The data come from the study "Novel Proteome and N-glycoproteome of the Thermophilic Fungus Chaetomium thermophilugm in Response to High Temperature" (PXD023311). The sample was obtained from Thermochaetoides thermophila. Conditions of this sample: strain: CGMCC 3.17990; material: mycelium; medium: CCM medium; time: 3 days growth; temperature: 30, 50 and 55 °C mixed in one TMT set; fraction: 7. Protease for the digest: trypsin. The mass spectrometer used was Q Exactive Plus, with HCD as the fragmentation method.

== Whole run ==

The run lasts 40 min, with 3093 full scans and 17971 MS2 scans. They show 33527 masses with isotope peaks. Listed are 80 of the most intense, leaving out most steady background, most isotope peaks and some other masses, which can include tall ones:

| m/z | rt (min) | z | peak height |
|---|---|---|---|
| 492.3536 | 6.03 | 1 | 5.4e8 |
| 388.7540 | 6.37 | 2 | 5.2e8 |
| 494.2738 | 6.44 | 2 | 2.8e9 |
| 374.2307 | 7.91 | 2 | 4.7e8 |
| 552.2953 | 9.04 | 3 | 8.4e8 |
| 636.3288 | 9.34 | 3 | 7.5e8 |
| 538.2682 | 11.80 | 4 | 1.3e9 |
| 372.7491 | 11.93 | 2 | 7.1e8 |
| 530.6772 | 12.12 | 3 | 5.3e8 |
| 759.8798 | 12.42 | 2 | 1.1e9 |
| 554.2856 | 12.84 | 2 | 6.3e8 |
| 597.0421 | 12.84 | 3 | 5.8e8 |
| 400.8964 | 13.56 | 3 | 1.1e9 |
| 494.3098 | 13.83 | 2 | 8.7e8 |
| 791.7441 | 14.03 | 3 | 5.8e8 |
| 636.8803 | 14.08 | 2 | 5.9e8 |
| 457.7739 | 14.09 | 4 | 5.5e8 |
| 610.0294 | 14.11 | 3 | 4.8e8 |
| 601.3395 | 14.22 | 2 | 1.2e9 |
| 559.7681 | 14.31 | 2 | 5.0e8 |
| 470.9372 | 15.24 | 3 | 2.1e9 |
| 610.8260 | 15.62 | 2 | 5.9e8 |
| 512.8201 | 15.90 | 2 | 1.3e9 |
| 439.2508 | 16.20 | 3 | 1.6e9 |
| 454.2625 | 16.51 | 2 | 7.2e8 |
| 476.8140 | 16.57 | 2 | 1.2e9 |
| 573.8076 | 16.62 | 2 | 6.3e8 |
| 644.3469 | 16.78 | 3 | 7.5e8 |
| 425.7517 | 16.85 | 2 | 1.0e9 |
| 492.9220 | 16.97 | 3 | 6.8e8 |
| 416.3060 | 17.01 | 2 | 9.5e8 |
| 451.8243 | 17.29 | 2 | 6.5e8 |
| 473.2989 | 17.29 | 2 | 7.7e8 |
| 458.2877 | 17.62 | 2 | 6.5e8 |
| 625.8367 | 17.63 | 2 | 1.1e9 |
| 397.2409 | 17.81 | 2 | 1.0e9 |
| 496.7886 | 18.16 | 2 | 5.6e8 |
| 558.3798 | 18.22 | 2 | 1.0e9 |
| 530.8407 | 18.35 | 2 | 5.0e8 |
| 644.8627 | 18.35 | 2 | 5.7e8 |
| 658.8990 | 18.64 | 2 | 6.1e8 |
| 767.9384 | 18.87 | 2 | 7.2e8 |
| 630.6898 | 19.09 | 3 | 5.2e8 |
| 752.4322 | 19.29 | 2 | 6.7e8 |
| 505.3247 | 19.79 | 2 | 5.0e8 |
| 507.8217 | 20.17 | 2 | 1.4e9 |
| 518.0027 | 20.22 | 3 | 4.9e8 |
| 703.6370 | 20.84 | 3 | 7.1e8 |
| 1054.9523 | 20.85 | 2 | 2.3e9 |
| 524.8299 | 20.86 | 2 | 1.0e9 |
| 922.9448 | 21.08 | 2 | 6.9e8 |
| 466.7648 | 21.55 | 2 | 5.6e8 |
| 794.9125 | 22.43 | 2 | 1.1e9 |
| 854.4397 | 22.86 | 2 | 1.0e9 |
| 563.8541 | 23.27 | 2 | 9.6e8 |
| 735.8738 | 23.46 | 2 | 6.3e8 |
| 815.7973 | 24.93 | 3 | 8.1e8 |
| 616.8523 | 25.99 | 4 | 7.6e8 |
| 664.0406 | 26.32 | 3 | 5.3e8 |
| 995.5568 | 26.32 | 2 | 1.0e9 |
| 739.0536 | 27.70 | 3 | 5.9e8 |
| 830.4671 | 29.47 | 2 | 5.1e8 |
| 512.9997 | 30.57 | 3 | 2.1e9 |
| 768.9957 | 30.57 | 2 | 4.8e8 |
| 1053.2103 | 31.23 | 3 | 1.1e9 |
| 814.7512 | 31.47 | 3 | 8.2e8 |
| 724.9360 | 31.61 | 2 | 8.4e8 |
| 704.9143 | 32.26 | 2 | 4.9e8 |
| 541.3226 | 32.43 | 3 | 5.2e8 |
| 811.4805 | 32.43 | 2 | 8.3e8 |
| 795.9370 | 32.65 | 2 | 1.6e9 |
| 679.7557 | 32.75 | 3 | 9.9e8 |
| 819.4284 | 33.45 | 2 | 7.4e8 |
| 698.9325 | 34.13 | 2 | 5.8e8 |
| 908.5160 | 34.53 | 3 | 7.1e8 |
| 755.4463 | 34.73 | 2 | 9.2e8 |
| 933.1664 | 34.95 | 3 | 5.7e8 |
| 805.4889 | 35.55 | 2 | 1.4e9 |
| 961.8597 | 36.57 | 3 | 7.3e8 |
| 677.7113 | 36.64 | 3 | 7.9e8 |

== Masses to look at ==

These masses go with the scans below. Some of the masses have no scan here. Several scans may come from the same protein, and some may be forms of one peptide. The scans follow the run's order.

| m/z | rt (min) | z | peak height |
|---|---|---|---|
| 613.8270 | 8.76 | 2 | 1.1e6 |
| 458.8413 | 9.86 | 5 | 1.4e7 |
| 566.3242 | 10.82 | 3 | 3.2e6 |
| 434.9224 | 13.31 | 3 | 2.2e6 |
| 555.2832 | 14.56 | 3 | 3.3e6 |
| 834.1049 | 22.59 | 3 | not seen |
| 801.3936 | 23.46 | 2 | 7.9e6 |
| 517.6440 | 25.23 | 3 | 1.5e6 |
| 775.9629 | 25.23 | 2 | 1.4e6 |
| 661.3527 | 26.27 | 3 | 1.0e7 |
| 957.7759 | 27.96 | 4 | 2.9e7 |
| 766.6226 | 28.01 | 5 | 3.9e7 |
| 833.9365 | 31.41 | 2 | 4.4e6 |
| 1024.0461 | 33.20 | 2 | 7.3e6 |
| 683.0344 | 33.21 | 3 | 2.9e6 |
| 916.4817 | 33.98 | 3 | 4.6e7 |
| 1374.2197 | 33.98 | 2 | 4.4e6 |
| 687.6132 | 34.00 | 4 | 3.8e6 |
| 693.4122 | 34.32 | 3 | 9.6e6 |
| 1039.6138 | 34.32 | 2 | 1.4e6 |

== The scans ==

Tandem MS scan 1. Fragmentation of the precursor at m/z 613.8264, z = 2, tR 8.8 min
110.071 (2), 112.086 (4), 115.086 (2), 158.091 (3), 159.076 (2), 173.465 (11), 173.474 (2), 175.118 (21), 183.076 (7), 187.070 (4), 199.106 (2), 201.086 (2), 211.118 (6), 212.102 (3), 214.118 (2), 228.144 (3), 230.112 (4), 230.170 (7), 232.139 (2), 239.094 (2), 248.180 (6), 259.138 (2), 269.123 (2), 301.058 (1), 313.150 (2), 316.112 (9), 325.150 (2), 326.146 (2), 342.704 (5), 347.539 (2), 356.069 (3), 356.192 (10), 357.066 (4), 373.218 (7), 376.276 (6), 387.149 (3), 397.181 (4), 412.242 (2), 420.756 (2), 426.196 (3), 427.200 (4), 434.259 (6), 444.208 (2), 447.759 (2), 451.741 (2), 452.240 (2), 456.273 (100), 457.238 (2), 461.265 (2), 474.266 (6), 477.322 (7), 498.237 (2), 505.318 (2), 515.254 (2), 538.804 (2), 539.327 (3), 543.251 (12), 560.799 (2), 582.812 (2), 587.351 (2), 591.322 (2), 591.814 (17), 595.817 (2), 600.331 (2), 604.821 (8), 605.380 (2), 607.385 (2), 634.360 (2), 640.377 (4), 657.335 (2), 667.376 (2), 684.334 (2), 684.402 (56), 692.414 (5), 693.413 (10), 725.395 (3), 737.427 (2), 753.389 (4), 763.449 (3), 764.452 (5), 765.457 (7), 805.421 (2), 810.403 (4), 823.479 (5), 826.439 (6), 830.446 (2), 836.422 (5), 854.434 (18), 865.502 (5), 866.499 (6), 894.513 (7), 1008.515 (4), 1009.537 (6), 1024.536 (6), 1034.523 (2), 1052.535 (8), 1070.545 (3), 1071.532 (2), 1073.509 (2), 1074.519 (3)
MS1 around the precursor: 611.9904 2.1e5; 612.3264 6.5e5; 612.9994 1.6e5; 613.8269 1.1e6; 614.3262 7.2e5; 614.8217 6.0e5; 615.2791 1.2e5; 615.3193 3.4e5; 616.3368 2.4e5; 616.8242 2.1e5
Fragment ions:
175.118: y1
373.218: y3
474.266: y4
587.351: y5
684.402: y6
342.704: y6++
420.756: y7++
456.273: y8++
201.086: b2
316.112: b3
387.149: b4
543.251: b5
753.389: b7
854.434: b8
1052.535: b10
158.091: y1-NH3
259.138: y2-NH3
356.192: y3-NH3
457.238: y4-NH3
667.376: y6-NH3
823.479: y7-NH3
412.242: y7-NH3++
894.513: y8-NH3
447.759: y8-NH3++
1009.537: y9-NH3
183.076: b2-H2O
836.422: b8-H2O
1034.523: b10-H2O
515.254: a5
725.395: a7
826.439: a8
1024.536: a10
604.821: precursor-H2O++
159.076: internal AD-CO
187.070: internal AD
199.106: internal TP
228.144: internal AR
112.086: imm R-NH3
Match: (+42.01)-SADARPITPTR, almost certain
Protein: Uncharacterized protein (CTHT_0060140, G0SEY5, Chaetomium thermophilum)

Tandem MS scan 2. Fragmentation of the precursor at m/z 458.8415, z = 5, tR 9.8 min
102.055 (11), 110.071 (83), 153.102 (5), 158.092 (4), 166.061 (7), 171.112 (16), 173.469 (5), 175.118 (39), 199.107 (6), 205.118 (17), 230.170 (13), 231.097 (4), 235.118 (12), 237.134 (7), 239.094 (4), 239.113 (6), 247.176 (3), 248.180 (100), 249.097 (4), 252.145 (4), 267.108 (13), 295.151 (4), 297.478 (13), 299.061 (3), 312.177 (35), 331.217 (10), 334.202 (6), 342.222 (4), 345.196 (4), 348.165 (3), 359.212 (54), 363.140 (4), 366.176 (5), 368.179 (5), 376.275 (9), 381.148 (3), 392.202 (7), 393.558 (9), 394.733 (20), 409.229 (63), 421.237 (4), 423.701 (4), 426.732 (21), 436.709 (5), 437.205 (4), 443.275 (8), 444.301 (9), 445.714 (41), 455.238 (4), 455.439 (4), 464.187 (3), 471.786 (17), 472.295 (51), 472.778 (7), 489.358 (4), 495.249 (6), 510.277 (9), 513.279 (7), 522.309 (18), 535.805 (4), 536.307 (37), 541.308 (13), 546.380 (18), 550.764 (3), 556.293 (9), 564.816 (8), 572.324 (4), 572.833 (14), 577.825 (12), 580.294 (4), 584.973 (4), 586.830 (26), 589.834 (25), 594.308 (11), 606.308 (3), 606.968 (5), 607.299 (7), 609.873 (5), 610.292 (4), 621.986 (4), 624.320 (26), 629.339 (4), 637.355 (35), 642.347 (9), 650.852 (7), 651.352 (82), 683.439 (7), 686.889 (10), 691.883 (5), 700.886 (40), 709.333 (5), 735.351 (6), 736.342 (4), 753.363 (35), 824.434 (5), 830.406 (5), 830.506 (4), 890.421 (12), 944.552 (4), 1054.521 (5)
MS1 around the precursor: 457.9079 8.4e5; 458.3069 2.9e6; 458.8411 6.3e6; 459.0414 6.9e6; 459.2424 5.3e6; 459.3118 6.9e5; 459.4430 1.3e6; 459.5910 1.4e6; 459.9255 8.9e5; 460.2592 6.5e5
Fragment ions: none
Match: not identified

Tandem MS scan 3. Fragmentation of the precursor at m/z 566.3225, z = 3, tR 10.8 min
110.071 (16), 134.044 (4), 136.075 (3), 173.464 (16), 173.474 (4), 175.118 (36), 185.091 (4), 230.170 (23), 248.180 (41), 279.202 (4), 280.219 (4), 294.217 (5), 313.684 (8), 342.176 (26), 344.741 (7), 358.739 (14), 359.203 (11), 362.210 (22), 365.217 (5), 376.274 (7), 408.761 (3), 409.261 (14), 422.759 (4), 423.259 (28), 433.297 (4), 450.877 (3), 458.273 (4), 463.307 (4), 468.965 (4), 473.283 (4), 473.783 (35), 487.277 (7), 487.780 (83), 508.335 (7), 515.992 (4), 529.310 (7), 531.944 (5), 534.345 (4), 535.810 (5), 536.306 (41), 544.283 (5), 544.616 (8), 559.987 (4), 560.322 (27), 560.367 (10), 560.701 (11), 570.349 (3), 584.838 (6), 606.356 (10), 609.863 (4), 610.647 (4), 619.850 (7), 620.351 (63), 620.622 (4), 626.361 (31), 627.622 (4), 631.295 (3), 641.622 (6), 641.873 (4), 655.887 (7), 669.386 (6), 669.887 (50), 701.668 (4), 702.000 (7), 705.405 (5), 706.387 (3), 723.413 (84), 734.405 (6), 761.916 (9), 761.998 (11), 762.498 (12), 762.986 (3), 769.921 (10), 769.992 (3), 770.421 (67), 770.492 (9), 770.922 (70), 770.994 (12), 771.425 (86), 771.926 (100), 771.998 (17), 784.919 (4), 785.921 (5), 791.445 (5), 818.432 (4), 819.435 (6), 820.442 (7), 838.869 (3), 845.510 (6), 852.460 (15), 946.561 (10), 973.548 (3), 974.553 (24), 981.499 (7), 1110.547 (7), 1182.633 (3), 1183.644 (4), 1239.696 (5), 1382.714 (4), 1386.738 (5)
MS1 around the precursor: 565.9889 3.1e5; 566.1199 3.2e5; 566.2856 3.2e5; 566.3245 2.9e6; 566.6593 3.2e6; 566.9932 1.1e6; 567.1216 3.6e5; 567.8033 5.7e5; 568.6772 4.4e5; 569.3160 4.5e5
Fragment ions:
175.118: y1
359.203: y3
458.273: y4
529.310: y5
626.361: y6
313.684: y6++
723.413: y7
362.210: y7++
852.460: y8
981.499: y9
1110.547: y10
294.217: b1++
358.739: b2++
845.510: b3
423.259: b3++
974.553: b4
487.780: b4++
536.306: b5++
584.838: b6++
1239.696: b7
620.351: b7++
669.887: b8++
342.176: y3-NH3
705.405: y7-H2O
706.387: y7-NH3
946.561: a4
560.322: precursor-H2O+++
185.091: internal PS
365.217: internal PPAV
230.170: cleaved tag
Match: (+229.16)-K(+229.16)EEEPPAVPSR, almost certain
Protein: Putative actin binding protein (CTHT_0059400, G0SER2, Chaetomium thermophilum)

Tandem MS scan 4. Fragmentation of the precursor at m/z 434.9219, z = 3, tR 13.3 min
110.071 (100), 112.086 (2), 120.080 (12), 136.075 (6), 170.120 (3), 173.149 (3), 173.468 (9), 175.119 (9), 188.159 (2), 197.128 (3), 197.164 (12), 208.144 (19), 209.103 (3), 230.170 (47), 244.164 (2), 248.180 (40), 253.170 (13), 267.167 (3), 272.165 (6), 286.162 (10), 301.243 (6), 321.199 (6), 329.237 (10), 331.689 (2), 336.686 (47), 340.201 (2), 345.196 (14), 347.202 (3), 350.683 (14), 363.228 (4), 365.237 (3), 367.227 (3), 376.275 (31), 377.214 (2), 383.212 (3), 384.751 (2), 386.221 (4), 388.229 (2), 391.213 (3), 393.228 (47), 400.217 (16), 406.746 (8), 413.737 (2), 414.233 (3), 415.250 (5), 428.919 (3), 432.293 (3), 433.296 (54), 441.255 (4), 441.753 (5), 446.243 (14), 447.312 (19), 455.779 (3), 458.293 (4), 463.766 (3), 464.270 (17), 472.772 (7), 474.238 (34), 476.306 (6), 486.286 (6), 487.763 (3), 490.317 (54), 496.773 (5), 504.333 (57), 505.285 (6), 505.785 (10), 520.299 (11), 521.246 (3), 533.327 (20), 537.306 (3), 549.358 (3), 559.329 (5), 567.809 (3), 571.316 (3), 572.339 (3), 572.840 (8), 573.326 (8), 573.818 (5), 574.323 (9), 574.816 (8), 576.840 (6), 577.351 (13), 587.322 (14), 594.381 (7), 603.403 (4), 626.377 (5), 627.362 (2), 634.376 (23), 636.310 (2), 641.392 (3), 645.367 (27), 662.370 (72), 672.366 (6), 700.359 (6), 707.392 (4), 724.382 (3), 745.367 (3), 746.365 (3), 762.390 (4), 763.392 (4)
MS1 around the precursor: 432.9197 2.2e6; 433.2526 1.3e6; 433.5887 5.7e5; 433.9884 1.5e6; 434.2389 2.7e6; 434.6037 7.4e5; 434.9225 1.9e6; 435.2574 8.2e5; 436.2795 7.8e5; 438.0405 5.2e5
Fragment ions:
376.275: y1
433.296: y2
504.333: y3
641.392: y4
321.199: y4++
414.233: y6++
487.763: y7++
329.237: b1
476.306: b2
533.327: b3
662.370: b4
400.217: b5++
458.293: b2-H2O
391.213: b5-H2O++
301.243: a1
634.376: a4
428.919: precursor-H2O+++
110.071: imm H
120.080: imm F
230.170: cleaved tag
Match: (+229.16)-VFGEHAGK(+229.16), almost certain
Protein: RRM domain-containing protein (CTHT_0073280, G0SHT3, Chaetomium thermophilum)

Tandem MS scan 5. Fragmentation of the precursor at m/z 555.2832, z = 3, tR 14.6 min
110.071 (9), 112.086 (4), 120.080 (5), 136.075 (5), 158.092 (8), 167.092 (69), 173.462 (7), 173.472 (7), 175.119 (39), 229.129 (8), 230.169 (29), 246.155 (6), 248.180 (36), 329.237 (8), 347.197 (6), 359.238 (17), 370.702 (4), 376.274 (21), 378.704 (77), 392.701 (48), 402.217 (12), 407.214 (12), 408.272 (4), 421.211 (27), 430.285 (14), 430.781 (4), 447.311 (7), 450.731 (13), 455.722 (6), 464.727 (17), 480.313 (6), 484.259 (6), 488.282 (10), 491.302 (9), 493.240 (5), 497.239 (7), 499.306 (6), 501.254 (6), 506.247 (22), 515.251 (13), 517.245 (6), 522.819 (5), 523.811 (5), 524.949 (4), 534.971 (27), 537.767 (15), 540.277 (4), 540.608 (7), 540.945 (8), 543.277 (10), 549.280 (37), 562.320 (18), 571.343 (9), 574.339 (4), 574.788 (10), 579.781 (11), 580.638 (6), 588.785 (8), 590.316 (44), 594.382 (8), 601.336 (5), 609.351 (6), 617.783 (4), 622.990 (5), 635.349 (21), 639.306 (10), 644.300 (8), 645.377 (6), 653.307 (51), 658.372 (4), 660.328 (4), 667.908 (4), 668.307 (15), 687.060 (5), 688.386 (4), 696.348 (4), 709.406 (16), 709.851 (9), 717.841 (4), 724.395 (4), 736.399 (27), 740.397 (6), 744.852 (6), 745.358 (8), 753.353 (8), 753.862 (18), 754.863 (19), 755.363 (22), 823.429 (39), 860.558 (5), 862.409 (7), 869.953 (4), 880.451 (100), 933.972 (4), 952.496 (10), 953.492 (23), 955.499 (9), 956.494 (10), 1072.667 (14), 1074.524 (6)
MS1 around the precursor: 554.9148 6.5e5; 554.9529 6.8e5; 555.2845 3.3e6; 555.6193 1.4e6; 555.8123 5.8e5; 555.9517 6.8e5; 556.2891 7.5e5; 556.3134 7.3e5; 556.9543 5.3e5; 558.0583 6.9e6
Fragment ions:
175.119: y1
246.155: y2
359.238: y3
488.282: y4
635.349: y5
736.399: y6
823.429: y7
880.451: y8
1074.524: y9
537.767: y9++
617.783: y10++
668.307: y11++
329.237: b1
430.285: b2
590.316: b3
392.701: b4++
421.211: b5++
464.727: b6++
515.251: b7++
588.785: b8++
653.307: b9++
709.851: b10++
158.092: y1-NH3
229.129: y2-NH3
455.722: b6-H2O++
506.247: b7-H2O++
579.781: b8-H2O++
644.300: b9-H2O++
562.320: a3
549.280: precursor-H2O+++
110.071: imm H
112.086: imm R-NH3
120.080: imm F
230.169: cleaved tag
Match: (+229.16)-VTC(+57.02)H(+57.02)GSTFEIAR, highly likely
Protein: Pyruvate carboxylase (CTHT_0073000, G0SHQ5, Chaetomium thermophilum)

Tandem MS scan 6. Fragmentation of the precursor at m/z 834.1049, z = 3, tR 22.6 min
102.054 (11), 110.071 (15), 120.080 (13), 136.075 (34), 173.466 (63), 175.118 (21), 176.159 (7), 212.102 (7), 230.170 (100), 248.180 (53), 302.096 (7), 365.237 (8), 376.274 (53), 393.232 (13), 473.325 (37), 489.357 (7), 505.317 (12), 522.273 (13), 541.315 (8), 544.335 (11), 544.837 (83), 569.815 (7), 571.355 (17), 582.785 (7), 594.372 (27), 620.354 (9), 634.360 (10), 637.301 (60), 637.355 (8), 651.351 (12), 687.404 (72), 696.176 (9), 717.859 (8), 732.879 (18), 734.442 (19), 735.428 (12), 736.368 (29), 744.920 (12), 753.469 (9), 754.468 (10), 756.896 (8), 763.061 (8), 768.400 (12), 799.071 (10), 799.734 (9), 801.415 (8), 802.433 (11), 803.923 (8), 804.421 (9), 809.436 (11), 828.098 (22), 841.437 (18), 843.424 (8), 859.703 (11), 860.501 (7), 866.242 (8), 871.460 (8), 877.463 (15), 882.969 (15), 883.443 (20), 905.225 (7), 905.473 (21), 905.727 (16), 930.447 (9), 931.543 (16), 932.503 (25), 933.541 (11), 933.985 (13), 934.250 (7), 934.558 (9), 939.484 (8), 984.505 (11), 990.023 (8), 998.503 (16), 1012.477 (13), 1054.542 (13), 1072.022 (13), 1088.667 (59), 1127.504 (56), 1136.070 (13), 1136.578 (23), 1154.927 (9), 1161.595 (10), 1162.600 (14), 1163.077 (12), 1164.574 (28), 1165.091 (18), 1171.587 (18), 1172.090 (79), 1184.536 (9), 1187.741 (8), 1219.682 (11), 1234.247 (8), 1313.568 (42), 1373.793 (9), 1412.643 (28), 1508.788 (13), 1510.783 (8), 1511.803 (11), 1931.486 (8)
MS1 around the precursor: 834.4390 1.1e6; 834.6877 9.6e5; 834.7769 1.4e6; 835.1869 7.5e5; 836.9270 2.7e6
Fragment ions:
376.274: y1
505.317: y2
634.360: y3
1088.667: y5
544.837: y5++
1187.741: y6
594.372: y6++
1373.793: y8
687.404: y8++
744.920: y9++
809.436: y10++
882.969: y11++
932.503: y12++
990.023: y13++
1054.542: y14++
393.232: b1
522.273: b2
637.301: b3
736.368: b4
883.443: b5
1012.477: b6
1127.504: b7
1184.536: b8
1313.568: b9
1412.643: b10
933.985: b12++
998.503: b13++
365.237: a1
828.098: precursor-H2O+++
302.096: internal EDG
102.054: imm E
120.080: imm F
136.075: imm Y
230.170: cleaved tag
Match: (+229.16)-YEDVFEDGEVPK(+229.16)EEK(+229.16), almost certain
Protein: Pyruvate carboxylase (CTHT_0073000, G0SHQ5, Chaetomium thermophilum)

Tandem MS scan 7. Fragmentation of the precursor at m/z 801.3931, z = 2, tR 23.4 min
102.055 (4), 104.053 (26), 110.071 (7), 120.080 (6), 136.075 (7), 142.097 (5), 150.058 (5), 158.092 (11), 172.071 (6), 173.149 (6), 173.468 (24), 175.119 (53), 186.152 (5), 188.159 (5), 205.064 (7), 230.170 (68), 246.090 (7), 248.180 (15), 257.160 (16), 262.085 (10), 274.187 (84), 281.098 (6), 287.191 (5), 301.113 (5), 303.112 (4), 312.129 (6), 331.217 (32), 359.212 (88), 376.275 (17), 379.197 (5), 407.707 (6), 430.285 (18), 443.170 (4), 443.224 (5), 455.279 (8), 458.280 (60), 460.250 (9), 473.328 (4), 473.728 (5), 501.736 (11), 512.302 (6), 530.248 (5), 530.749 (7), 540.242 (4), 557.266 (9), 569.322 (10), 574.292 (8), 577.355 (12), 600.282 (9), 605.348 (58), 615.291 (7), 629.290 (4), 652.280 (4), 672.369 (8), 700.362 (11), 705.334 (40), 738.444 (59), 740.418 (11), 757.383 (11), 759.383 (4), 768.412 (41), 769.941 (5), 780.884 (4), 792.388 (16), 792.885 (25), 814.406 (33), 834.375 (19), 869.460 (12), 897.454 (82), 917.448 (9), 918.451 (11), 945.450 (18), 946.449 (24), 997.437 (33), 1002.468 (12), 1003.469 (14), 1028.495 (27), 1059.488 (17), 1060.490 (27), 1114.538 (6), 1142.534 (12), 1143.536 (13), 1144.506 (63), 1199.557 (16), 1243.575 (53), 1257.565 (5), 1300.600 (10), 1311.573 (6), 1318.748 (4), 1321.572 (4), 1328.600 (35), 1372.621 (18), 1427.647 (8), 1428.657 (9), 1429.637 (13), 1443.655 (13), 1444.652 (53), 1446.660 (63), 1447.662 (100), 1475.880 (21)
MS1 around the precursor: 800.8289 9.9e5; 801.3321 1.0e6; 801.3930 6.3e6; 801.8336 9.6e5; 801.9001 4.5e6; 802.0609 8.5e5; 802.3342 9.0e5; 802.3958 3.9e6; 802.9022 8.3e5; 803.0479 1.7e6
Fragment ions:
175.119: y1
274.187: y2
460.250: y4
574.292: y5
705.334: y6
834.375: y7
997.437: y8
1144.506: y9
1243.575: y10
359.212: b1
458.280: b2
605.348: b3
768.412: b4
897.454: b5
1028.495: b6
1142.534: b7
1199.557: b8
1328.600: b9
158.092: y1-NH3
257.160: y2-NH3
443.224: y4-NH3
557.266: y5-NH3
1311.573: b9-NH3
331.217: a1
430.285: a2
577.355: a3
740.418: a4
869.460: a5
1114.538: a7
1300.600: a9
792.388: precursor-H2O++
792.885: precursor-NH3++
172.071: internal NG
246.090: internal MN
301.113: internal NGE
303.112: internal MNG
102.055: imm E
104.053: imm M
120.080: imm F
136.075: imm Y
230.170: cleaved tag
1143.536: b7 iso1
Match: (+229.16)-EVFYEMNGEVR, almost certain
Protein: Pyruvate carboxylase (CTHT_0073000, G0SHQ5, Chaetomium thermophilum)
Further peaks fit a co-eluting peptide: (+229.16)-GPAGGMGGMGGM(+15.99)GGMM/2 at m/z 800.83, with y1 150.058, y2 281.098, b3 455.279, b4 512.302, b5 569.322, b6 700.362, b7 757.383, b8 814.406, b9 945.450, b10 1002.468, b11 1059.488

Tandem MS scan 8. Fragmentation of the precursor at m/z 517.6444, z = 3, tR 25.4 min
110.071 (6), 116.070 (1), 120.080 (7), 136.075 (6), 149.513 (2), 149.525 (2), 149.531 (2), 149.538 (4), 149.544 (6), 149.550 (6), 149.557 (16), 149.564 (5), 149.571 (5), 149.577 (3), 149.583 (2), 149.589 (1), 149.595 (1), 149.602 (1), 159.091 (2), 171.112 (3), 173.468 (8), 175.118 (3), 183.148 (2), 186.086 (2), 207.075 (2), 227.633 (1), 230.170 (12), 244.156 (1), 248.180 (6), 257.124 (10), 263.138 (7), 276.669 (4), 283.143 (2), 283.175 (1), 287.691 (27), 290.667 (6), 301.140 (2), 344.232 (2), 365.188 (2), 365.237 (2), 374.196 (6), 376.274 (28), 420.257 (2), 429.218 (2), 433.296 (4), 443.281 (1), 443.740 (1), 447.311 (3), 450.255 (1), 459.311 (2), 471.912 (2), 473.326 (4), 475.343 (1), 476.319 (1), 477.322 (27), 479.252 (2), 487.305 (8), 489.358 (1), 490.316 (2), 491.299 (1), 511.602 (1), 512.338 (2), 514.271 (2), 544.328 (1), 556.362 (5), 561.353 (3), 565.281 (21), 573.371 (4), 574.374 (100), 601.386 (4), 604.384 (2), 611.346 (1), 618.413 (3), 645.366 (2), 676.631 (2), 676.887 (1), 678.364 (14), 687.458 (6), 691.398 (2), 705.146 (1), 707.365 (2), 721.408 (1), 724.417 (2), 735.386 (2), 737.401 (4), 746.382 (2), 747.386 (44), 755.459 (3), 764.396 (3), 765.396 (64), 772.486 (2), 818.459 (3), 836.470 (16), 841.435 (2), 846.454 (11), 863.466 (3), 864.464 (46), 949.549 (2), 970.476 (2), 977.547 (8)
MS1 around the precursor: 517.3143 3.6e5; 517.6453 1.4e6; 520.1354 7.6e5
Fragment ions:
376.274: y1
477.322: y2
574.374: y3
287.691: y3++
687.458: y4
344.232: y4++
450.255: b2
565.281: b3
678.364: b4
765.396: b5
864.464: b6
977.547: b7
459.311: y2-H2O
556.362: y3-H2O
747.386: b5-H2O
846.454: b6-H2O
365.237: a1
737.401: a5
836.470: a6
949.549: a7
136.075: imm Y
230.170: cleaved tag
Match: (+229.16)-YGDLSVLPTK(+229.16), almost certain
Protein: Pyruvate carboxylase (CTHT_0073000, G0SHQ5, Chaetomium thermophilum)

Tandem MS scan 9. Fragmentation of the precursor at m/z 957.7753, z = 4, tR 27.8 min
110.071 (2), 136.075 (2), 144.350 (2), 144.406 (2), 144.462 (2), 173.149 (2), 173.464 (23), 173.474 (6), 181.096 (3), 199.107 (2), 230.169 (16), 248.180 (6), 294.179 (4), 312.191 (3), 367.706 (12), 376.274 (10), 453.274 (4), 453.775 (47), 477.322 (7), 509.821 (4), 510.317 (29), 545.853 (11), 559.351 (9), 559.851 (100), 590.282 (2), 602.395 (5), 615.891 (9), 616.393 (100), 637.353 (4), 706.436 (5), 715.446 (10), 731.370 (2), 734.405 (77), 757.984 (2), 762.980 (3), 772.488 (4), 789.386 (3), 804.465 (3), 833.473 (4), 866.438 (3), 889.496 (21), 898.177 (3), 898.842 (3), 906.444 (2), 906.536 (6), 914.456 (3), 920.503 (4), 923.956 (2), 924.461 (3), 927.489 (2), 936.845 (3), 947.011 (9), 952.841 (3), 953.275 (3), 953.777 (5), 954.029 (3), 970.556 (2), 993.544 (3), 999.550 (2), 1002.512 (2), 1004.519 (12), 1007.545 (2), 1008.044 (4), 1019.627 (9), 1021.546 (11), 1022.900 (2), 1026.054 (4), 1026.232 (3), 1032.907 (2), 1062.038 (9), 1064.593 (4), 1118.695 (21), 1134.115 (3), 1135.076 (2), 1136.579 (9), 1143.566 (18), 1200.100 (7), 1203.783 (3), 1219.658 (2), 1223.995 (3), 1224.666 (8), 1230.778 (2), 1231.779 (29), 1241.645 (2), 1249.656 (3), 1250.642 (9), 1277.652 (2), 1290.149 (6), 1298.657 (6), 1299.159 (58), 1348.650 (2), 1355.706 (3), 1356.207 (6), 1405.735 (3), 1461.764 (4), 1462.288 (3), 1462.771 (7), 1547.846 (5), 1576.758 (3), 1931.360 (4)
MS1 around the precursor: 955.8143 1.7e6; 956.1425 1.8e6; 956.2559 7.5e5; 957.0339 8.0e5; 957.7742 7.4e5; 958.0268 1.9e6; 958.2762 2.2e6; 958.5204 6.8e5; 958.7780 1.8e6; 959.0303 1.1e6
Fragment ions:
376.274: y1
477.322: y2
637.353: y3
734.405: y4
367.706: y4++
833.473: y5
920.503: y6
1021.546: y7
1136.579: y8
1249.656: y9
889.496: y12++
947.011: y13++
1004.519: y14++
1062.038: y15++
1143.566: y16++
1200.100: y17++
1250.642: y18++
1299.159: y19++
866.438: y19+++
1355.706: y20++
1461.764: y22++
906.536: b4
453.775: b4++
1019.627: b5
510.317: b5++
1118.695: b6
559.851: b6++
1231.779: b7
616.393: b7++
715.446: b9++
1026.054: b14++
898.177: b18+++
1547.846: b22++
1064.593: b23+++
1290.149: y19-H2O++
706.436: b9-H2O++
762.980: b10-H2O++
1203.783: a7
953.275: precursor-H2O++++
181.096: internal PT-H2O
199.107: internal PT
294.179: internal IPT-H2O
312.191: internal IPT
590.282: internal PTLYD
136.075: imm Y
230.169: cleaved tag
1356.207: y20++ iso1
Match: (+229.16)-FK(+229.16)GDIVIPTLYDDDGNK(+229.16)IDTSVPC(+57.02)TK(+229.16), almost certain
Protein: Pyruvate carboxylase (CTHT_0073000, G0SHQ5, Chaetomium thermophilum)

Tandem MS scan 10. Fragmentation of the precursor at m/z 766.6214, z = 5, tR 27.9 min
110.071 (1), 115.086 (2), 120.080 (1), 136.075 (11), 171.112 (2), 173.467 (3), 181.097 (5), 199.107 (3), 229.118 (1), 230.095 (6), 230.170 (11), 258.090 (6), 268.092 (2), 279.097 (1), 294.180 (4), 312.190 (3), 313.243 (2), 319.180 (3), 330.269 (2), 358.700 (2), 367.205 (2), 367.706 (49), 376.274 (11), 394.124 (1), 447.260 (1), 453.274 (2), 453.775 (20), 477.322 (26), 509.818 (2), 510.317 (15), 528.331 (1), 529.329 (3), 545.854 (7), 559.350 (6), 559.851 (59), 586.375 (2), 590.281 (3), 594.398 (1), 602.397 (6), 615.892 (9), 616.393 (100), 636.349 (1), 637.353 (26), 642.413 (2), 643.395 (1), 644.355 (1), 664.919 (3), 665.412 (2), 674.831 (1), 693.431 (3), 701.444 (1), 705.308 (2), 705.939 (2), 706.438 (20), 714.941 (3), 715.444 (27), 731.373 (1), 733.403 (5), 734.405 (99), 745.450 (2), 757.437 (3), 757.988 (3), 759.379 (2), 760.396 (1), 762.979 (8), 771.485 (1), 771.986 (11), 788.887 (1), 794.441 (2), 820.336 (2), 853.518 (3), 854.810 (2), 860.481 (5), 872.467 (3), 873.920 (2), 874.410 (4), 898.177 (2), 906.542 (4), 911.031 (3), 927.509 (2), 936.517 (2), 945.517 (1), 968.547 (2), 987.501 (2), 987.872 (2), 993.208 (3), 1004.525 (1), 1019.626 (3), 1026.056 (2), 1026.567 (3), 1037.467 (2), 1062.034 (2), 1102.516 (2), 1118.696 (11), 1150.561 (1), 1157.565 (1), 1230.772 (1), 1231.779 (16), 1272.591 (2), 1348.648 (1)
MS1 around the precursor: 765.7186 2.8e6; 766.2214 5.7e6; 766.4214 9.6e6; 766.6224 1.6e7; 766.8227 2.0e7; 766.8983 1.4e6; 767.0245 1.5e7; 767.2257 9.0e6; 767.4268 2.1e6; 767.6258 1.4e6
Fragment ions:
376.274: y1
477.322: y2
637.353: y3
319.180: y3++
734.405: y4
367.706: y4++
1004.525: y14++
1062.034: y15++
906.542: b4
453.775: b4++
1019.626: b5
510.317: b5++
1118.696: b6
559.851: b6++
1231.779: b7
616.393: b7++
664.919: b8++
715.444: b9++
771.986: b10++
853.518: b11++
911.031: b12++
968.547: b13++
1026.056: b14++
860.481: b17+++
898.177: b18+++
936.517: b19+++
358.700: y4-H2O++
706.438: b9-H2O++
762.979: b10-H2O++
171.112: internal PT-CO
181.097: internal PT-H2O
199.107: internal PT
229.118: internal DI
230.095: internal PC(+57.02)-CO
258.090: internal PC(+57.02)
279.097: internal YD
294.180: internal IPT-H2O
312.190: internal IPT
394.124: internal YDD
529.329: internal GNK(+229.16)
586.375: internal K(+229.16)ID
590.281: internal PTLYD
642.413: internal GNK(+229.16)I
643.395: internal K(+229.16)GDI
644.355: internal DGNK(+229.16)
705.308: internal PTLYDD
120.080: imm F
136.075: imm Y
230.170: cleaved tag
1026.567: b14++ iso1
Match: (+229.16)-FK(+229.16)GDIVIPTLYDDDGNK(+229.16)IDTSVPC(+57.02)TK(+229.16) picked at isotope +1, almost certain
Protein: Pyruvate carboxylase (CTHT_0073000, G0SHQ5, Chaetomium thermophilum)

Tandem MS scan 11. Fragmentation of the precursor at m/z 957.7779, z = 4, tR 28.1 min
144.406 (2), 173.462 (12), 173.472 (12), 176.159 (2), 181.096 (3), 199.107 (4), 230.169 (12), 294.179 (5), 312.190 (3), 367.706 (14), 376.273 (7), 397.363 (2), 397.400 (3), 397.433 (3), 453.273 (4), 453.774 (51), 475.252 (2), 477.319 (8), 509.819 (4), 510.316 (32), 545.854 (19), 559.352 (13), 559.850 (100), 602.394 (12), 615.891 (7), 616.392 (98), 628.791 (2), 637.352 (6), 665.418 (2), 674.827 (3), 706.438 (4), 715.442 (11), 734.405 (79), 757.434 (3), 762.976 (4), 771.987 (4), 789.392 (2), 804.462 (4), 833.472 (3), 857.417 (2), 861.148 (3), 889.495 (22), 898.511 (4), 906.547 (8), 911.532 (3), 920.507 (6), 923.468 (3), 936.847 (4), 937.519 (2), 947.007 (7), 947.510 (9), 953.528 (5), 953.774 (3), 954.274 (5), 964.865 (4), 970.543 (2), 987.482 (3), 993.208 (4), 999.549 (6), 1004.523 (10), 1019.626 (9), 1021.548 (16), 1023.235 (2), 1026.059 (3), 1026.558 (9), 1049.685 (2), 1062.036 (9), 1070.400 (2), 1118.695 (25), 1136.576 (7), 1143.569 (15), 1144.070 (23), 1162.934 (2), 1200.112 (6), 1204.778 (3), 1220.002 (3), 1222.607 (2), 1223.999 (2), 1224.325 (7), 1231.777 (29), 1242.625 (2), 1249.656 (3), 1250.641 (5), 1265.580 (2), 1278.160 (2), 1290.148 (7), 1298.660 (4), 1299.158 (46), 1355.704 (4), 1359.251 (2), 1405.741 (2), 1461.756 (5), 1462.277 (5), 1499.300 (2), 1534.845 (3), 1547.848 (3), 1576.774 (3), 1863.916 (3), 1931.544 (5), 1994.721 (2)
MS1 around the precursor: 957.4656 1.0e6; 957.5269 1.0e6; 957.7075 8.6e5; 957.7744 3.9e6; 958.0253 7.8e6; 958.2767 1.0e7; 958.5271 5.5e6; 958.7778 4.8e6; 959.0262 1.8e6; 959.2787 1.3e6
Same precursor as scan 9 and at about the same time. The peaks in common include scan 9's y13++, y14++, y15++, y16++, y17++, y18++, y19++ and y20++.
Fragment ions:
376.273: y1
477.319: y2
637.352: y3
734.405: y4
367.706: y4++
833.472: y5
920.507: y6
1021.548: y7
1136.576: y8
1249.656: y9
889.495: y12++
947.007: y13++
1004.523: y14++
1062.036: y15++
1143.569: y16++
1200.112: y17++
1250.641: y18++
1299.158: y19++
1355.704: y20++
906.547: b4
453.774: b4++
1019.626: b5
510.316: b5++
1118.695: b6
559.850: b6++
1231.777: b7
616.392: b7++
715.442: b9++
771.987: b10++
1026.059: b14++
1547.848: b22++
1290.148: y19-H2O++
706.438: b9-H2O++
762.976: b10-H2O++
953.528: precursor-NH3++++
181.096: internal PT-H2O
199.107: internal PT
294.179: internal IPT-H2O
312.190: internal IPT
475.252: internal PTLY
230.169: cleaved tag
947.510: y13++ iso1
953.774: precursor-NH3++++ iso1
1144.070: y16++ iso1
Match: (+229.16)-FK(+229.16)GDIVIPTLYDDDGNK(+229.16)IDTSVPC(+57.02)TK(+229.16), almost certain
Protein: Pyruvate carboxylase (CTHT_0073000, G0SHQ5, Chaetomium thermophilum)

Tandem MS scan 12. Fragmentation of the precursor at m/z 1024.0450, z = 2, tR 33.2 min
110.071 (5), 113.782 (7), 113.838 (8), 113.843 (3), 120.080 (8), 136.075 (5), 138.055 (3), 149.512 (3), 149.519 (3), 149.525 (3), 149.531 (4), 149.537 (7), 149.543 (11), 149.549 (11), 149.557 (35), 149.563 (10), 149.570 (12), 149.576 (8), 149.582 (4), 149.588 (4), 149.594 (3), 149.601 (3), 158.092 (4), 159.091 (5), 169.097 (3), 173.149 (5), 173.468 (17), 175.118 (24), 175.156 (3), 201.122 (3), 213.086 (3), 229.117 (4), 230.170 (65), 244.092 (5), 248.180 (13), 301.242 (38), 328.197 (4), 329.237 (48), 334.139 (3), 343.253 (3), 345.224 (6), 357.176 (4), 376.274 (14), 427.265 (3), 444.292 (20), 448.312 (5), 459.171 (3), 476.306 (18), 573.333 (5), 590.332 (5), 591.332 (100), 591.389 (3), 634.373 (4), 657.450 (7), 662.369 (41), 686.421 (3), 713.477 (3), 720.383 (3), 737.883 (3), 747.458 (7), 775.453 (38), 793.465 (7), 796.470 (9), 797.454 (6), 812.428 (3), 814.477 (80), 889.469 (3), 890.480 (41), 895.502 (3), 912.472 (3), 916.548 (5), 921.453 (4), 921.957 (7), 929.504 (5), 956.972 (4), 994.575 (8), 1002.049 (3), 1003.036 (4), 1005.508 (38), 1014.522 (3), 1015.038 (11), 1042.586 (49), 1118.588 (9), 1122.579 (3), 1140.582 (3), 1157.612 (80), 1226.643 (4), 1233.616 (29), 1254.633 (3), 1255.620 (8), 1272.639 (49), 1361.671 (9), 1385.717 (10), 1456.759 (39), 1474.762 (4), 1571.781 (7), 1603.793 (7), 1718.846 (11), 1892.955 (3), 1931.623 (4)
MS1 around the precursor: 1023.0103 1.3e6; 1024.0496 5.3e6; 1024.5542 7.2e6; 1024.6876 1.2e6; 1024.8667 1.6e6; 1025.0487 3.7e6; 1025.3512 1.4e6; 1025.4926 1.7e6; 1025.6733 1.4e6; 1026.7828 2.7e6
Fragment ions:
175.118: y1
345.224: y3
444.292: y4
573.333: y5
686.421: y6
814.477: y7
929.504: y8
1042.586: y9
1157.612: y10
1272.639: y11
1385.717: y12
1456.759: y13
1571.781: y14
1718.846: y15
329.237: b1
476.306: b2
591.332: b3
662.369: b4
775.453: b5
890.480: b6
1005.508: b7
1118.588: b8
1233.616: b9
1361.671: b10
1474.762: b11
1603.793: b12
158.092: y1-NH3
328.197: y3-NH3
427.265: y4-NH3
796.470: y7-H2O
797.454: y7-NH3
912.472: y8-NH3
1140.582: y10-NH3
1254.633: y11-H2O
1255.620: y11-NH3
301.242: a1
448.312: a2
634.373: a4
747.458: a5
1015.038: precursor-H2O++
201.122: internal LN(+0.98)-CO
229.117: internal LN(+0.98)
244.092: internal DQ
334.139: internal FDA
357.176: internal IDQ
459.171: internal N(+0.98)DID
120.080: imm F
230.170: cleaved tag
Match: (+229.16)-VFDALN(+0.98)DIDQLEVGIR, almost certain
Protein: Pyruvate carboxylase (CTHT_0073000, G0SHQ5, Chaetomium thermophilum)

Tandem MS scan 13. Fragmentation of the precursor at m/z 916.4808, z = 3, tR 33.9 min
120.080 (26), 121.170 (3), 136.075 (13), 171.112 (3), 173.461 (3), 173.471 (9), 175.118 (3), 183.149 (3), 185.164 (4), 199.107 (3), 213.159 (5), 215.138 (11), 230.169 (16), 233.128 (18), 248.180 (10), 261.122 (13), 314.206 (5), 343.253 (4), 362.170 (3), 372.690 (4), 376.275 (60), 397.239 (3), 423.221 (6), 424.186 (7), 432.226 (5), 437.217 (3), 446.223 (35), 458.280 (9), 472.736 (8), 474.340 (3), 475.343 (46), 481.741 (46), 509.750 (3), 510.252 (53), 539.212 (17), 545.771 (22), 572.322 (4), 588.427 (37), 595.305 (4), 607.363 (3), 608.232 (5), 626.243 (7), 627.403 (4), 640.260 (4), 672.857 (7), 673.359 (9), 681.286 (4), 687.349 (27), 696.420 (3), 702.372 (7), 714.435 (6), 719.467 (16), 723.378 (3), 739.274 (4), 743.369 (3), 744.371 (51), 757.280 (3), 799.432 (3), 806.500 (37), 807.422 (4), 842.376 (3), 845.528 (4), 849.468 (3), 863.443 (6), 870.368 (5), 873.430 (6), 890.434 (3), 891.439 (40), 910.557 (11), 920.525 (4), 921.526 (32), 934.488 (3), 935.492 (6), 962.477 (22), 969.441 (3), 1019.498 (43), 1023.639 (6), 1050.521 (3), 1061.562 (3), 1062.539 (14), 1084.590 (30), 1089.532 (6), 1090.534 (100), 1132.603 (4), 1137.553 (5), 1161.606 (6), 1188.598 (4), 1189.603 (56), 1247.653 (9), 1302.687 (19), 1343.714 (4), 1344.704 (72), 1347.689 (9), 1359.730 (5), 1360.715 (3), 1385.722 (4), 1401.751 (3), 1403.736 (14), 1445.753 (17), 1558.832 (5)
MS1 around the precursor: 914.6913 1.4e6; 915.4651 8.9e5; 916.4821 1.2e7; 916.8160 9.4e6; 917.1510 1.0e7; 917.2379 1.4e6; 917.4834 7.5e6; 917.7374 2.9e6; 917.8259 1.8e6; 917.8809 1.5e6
Fragment ions:
376.275: y1
475.343: y2
588.427: y3
719.467: y4
806.500: y5
921.526: y6
1084.590: y7
1247.653: y8
1344.704: y9
672.857: y9++
1445.753: y10
723.378: y10++
1558.832: y11
343.253: b1
458.280: b2
572.322: b4
687.349: b5
744.371: b6
891.439: b7
962.477: b8
1019.498: b9
1090.534: b10
1189.603: b11
1302.687: b12
1403.736: b13
873.430: b7-H2O
1385.722: b13-H2O
863.443: a7
1062.539: a10
1161.606: a11
171.112: internal AV
185.164: internal VI-CO
199.107: internal TP
213.159: internal VI
215.138: internal IT
233.128: internal PY-CO
261.122: internal PY
314.206: internal VIT
362.170: internal TPY
424.186: internal PYY
539.212: internal PYYD
626.243: internal PYYDS
757.280: internal PYYDSM
120.080: imm F
136.075: imm Y
230.169: cleaved tag
673.359: y9++ iso1
Match: (+229.16)-LDGGN(+0.98)GFAGAVITPYYDSMLVK(+229.16), almost certain
Protein: Pyruvate carboxylase (CTHT_0073000, G0SHQ5, Chaetomium thermophilum)

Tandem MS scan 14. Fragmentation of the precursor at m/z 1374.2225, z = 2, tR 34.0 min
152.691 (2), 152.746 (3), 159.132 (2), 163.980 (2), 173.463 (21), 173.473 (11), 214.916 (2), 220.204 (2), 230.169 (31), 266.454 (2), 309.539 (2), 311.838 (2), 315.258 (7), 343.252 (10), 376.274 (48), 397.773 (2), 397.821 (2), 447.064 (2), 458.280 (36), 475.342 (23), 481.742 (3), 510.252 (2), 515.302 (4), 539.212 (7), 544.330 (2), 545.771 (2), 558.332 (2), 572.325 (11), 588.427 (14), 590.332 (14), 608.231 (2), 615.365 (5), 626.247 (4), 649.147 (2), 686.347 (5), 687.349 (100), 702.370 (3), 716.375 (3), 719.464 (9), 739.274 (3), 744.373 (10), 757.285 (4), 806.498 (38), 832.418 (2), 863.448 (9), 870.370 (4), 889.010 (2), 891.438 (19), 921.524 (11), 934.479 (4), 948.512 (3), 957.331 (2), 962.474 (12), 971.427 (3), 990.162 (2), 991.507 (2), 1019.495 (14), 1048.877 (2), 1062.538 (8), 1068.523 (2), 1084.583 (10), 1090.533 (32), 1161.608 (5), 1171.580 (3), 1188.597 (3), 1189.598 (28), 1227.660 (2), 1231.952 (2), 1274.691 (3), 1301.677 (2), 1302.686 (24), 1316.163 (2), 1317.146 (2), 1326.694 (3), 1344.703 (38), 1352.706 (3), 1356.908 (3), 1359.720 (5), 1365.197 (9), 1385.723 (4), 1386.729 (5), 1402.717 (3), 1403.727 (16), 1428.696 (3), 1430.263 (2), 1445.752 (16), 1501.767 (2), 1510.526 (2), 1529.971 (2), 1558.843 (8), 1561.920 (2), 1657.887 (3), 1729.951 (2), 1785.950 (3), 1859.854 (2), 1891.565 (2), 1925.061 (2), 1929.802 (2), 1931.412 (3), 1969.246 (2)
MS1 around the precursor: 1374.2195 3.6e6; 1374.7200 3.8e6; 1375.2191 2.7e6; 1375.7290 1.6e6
Same neutral mass as scan 13, in a different charge state and at about the same time. Recurring here: scan 13's y3, y4, y5, y6, y7, y9, y10 and y11.
Fragment ions:
376.274: y1
475.342: y2
588.427: y3
719.464: y4
806.498: y5
921.524: y6
1084.583: y7
1344.703: y9
1445.752: y10
1558.843: y11
1657.887: y12
1785.950: y14
343.252: b1
458.280: b2
515.302: b3
572.325: b4
687.349: b5
744.373: b6
891.438: b7
962.474: b8
1019.495: b9
1090.533: b10
1189.598: b11
1302.686: b12
1403.727: b13
1326.694: y9-H2O
1171.580: b11-H2O
1385.723: b13-H2O
315.258: a1
544.330: a4
716.375: a6
863.448: a7
934.479: a8
991.507: a9
1062.538: a10
1161.608: a11
1274.691: a12
539.212: internal PYYD
626.247: internal PYYDS
757.285: internal PYYDSM
230.169: cleaved tag
1386.729: b13-H2O iso1
Match: (+229.16)-LDGGN(+0.98)GFAGAVITPYYDSMLVK(+229.16), almost certain
Protein: Pyruvate carboxylase (CTHT_0073000, G0SHQ5, Chaetomium thermophilum)

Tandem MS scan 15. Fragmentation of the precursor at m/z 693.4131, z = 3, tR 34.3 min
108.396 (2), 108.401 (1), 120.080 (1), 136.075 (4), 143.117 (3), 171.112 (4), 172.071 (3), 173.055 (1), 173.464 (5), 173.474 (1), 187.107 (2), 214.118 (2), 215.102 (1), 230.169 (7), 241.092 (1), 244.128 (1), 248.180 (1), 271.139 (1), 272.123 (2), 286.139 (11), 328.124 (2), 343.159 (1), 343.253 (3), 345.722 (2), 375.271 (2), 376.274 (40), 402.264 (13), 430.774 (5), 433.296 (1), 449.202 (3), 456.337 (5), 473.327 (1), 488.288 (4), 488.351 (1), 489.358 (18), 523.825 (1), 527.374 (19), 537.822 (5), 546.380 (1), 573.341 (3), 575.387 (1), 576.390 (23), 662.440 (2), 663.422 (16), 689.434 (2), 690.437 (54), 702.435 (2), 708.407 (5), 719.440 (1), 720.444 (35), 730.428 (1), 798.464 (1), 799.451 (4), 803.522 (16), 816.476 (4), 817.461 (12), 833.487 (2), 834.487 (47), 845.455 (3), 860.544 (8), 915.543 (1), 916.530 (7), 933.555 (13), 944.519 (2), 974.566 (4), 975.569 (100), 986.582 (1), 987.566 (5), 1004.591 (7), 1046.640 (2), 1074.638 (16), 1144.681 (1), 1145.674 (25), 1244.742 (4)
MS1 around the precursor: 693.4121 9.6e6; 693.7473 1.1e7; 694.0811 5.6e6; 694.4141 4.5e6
Fragment ions:
376.274: y1
489.358: y2
576.390: y3
663.422: y4
720.444: y5
834.487: y6
933.555: y7
1004.591: y8
343.253: b1
456.337: b2
527.374: b3
690.437: b4
803.522: b5
860.544: b6
975.569: b7
1074.638: b8
1145.674: b9
1244.742: b10
702.435: y5-H2O
816.476: y6-H2O
817.461: y6-NH3
915.543: y7-H2O
916.530: y7-NH3
986.582: y8-H2O
987.566: y8-NH3
662.440: a4
1046.640: a8
143.117: internal LG-CO
171.112: internal LG
172.071: internal NG
173.055: internal GD
187.107: internal DV-CO
214.118: internal VN
215.102: internal DV
271.139: internal VNG
272.123: internal GDV
286.139: internal LGD
343.159: internal GDVA
449.202: internal YLGD
136.075: imm Y
230.169: cleaved tag
Match: (+229.16)-LLAYLGDVAVNGSSIK(+229.16), almost certain
Protein: Pyruvate carboxylase (CTHT_0073000, G0SHQ5, Chaetomium thermophilum)

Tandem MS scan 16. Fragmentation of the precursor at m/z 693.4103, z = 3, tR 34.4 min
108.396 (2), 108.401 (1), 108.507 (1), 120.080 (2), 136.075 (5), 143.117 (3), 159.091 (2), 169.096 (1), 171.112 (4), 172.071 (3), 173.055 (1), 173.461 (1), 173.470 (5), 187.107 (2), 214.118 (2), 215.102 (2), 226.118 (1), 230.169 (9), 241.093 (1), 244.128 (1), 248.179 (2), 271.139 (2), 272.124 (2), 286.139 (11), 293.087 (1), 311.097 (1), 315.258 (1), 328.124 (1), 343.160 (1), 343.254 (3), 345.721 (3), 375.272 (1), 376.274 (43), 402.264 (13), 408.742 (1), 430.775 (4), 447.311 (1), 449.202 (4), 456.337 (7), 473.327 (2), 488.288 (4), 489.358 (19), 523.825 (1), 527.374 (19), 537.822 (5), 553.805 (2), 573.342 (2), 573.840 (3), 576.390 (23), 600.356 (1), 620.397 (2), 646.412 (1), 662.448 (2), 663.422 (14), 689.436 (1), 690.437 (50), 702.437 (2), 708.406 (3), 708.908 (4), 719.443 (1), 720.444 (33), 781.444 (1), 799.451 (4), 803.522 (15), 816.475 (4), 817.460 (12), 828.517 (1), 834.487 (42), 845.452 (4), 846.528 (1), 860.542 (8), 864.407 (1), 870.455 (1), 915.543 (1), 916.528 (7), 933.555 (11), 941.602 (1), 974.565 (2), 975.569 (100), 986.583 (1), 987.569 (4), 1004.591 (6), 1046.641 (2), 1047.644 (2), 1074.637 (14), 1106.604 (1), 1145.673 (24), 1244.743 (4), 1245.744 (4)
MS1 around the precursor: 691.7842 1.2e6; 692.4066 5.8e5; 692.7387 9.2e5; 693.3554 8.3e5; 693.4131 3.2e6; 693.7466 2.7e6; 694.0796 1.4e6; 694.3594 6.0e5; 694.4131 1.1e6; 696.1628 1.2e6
The same precursor as scan 15 and at about the same time. Recurring here: scan 15's y1, y2, y3, y4, y5, y6, y7 and y8.
Fragment ions:
376.274: y1
489.358: y2
576.390: y3
663.422: y4
720.444: y5
834.487: y6
933.555: y7
1004.591: y8
343.254: b1
456.337: b2
527.374: b3
690.437: b4
803.522: b5
860.542: b6
975.569: b7
1074.637: b8
1145.673: b9
1244.743: b10
702.437: y5-H2O
816.475: y6-H2O
817.460: y6-NH3
408.742: y6-H2O++
915.543: y7-H2O
916.528: y7-NH3
986.583: y8-H2O
987.569: y8-NH3
315.258: a1
1046.641: a8
143.117: internal LG-CO
171.112: internal LG
172.071: internal NG
173.055: internal GD
187.107: internal DV-CO
214.118: internal VN
215.102: internal DV
271.139: internal VNG
272.124: internal GDV
286.139: internal LGD
343.160: internal GDVA
449.202: internal YLGD
136.075: imm Y
230.169: cleaved tag
1047.644: a8 iso1
1245.744: b10 iso1
Match: (+229.16)-LLAYLGDVAVNGSSIK(+229.16), almost certain
Protein: Pyruvate carboxylase (CTHT_0073000, G0SHQ5, Chaetomium thermophilum)

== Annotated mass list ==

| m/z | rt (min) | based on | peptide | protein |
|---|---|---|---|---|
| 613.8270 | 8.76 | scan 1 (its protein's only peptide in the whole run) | (+42.01)-SADARPITPTR | Uncharacterized protein (G0SEY5) (rests on one peptide) |
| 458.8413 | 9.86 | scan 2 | unknown | - |
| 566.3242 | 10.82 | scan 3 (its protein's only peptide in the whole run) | (+229.16)-K(+229.16)EEEPPAVPSR | Putative actin binding protein (G0SER2) (rests on one peptide) |
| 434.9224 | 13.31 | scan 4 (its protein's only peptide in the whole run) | (+229.16)-VFGEHAGK(+229.16) | RRM domain-containing protein (G0SHT3) (rests on one peptide) |
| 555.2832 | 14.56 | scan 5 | (+229.16)-VTC(+57.02)H(+57.02)GSTFEIAR | Pyruvate carboxylase (G0SHQ5) |
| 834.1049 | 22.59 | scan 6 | (+229.16)-YEDVFEDGEVPK(+229.16)EEK(+229.16) | Pyruvate carboxylase (G0SHQ5) |
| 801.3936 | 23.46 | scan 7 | (+229.16)-EVFYEMNGEVR | Pyruvate carboxylase (G0SHQ5) |
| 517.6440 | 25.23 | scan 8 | (+229.16)-YGDLSVLPTK(+229.16) | Pyruvate carboxylase (G0SHQ5) |
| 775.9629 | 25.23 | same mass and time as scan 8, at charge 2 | (+229.16)-YGDLSVLPTK(+229.16) | Pyruvate carboxylase (G0SHQ5) |
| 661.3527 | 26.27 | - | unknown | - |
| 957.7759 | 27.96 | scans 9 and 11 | (+229.16)-FK(+229.16)GDIVIPTLYDDDGNK(+229.16)IDTSVPC(+57.02)TK(+229.16) | Pyruvate carboxylase (G0SHQ5) |
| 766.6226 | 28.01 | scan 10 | (+229.16)-FK(+229.16)GDIVIPTLYDDDGNK(+229.16)IDTSVPC(+57.02)TK(+229.16) picked at isotope +1 | Pyruvate carboxylase (G0SHQ5) |
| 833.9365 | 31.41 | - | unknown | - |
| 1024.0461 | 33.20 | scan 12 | (+229.16)-VFDALN(+0.98)DIDQLEVGIR | Pyruvate carboxylase (G0SHQ5) |
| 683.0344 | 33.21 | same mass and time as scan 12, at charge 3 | (+229.16)-VFDALN(+0.98)DIDQLEVGIR | Pyruvate carboxylase (G0SHQ5) |
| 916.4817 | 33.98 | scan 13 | (+229.16)-LDGGN(+0.98)GFAGAVITPYYDSMLVK(+229.16) | Pyruvate carboxylase (G0SHQ5) |
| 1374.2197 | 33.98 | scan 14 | (+229.16)-LDGGN(+0.98)GFAGAVITPYYDSMLVK(+229.16) | Pyruvate carboxylase (G0SHQ5) |
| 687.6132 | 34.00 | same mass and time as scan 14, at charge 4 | (+229.16)-LDGGN(+0.98)GFAGAVITPYYDSMLVK(+229.16) | Pyruvate carboxylase (G0SHQ5) |
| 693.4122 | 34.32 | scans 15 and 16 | (+229.16)-LLAYLGDVAVNGSSIK(+229.16) | Pyruvate carboxylase (G0SHQ5) |
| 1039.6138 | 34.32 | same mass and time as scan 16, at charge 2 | (+229.16)-LLAYLGDVAVNGSSIK(+229.16) | Pyruvate carboxylase (G0SHQ5) |

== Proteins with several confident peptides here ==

- Scans 5, 6, 7, 8, 9, 10, 11, 12, 13, 14, 15 and 16: 8 peptides of Pyruvate carboxylase (CTHT_0073000, G0SHQ5, Chaetomium thermophilum). These scans cover residues 10-24, 410-443, 503-518, 526-551, 688-703, 1035-1044 and 1084-1094 of its 1192 residues.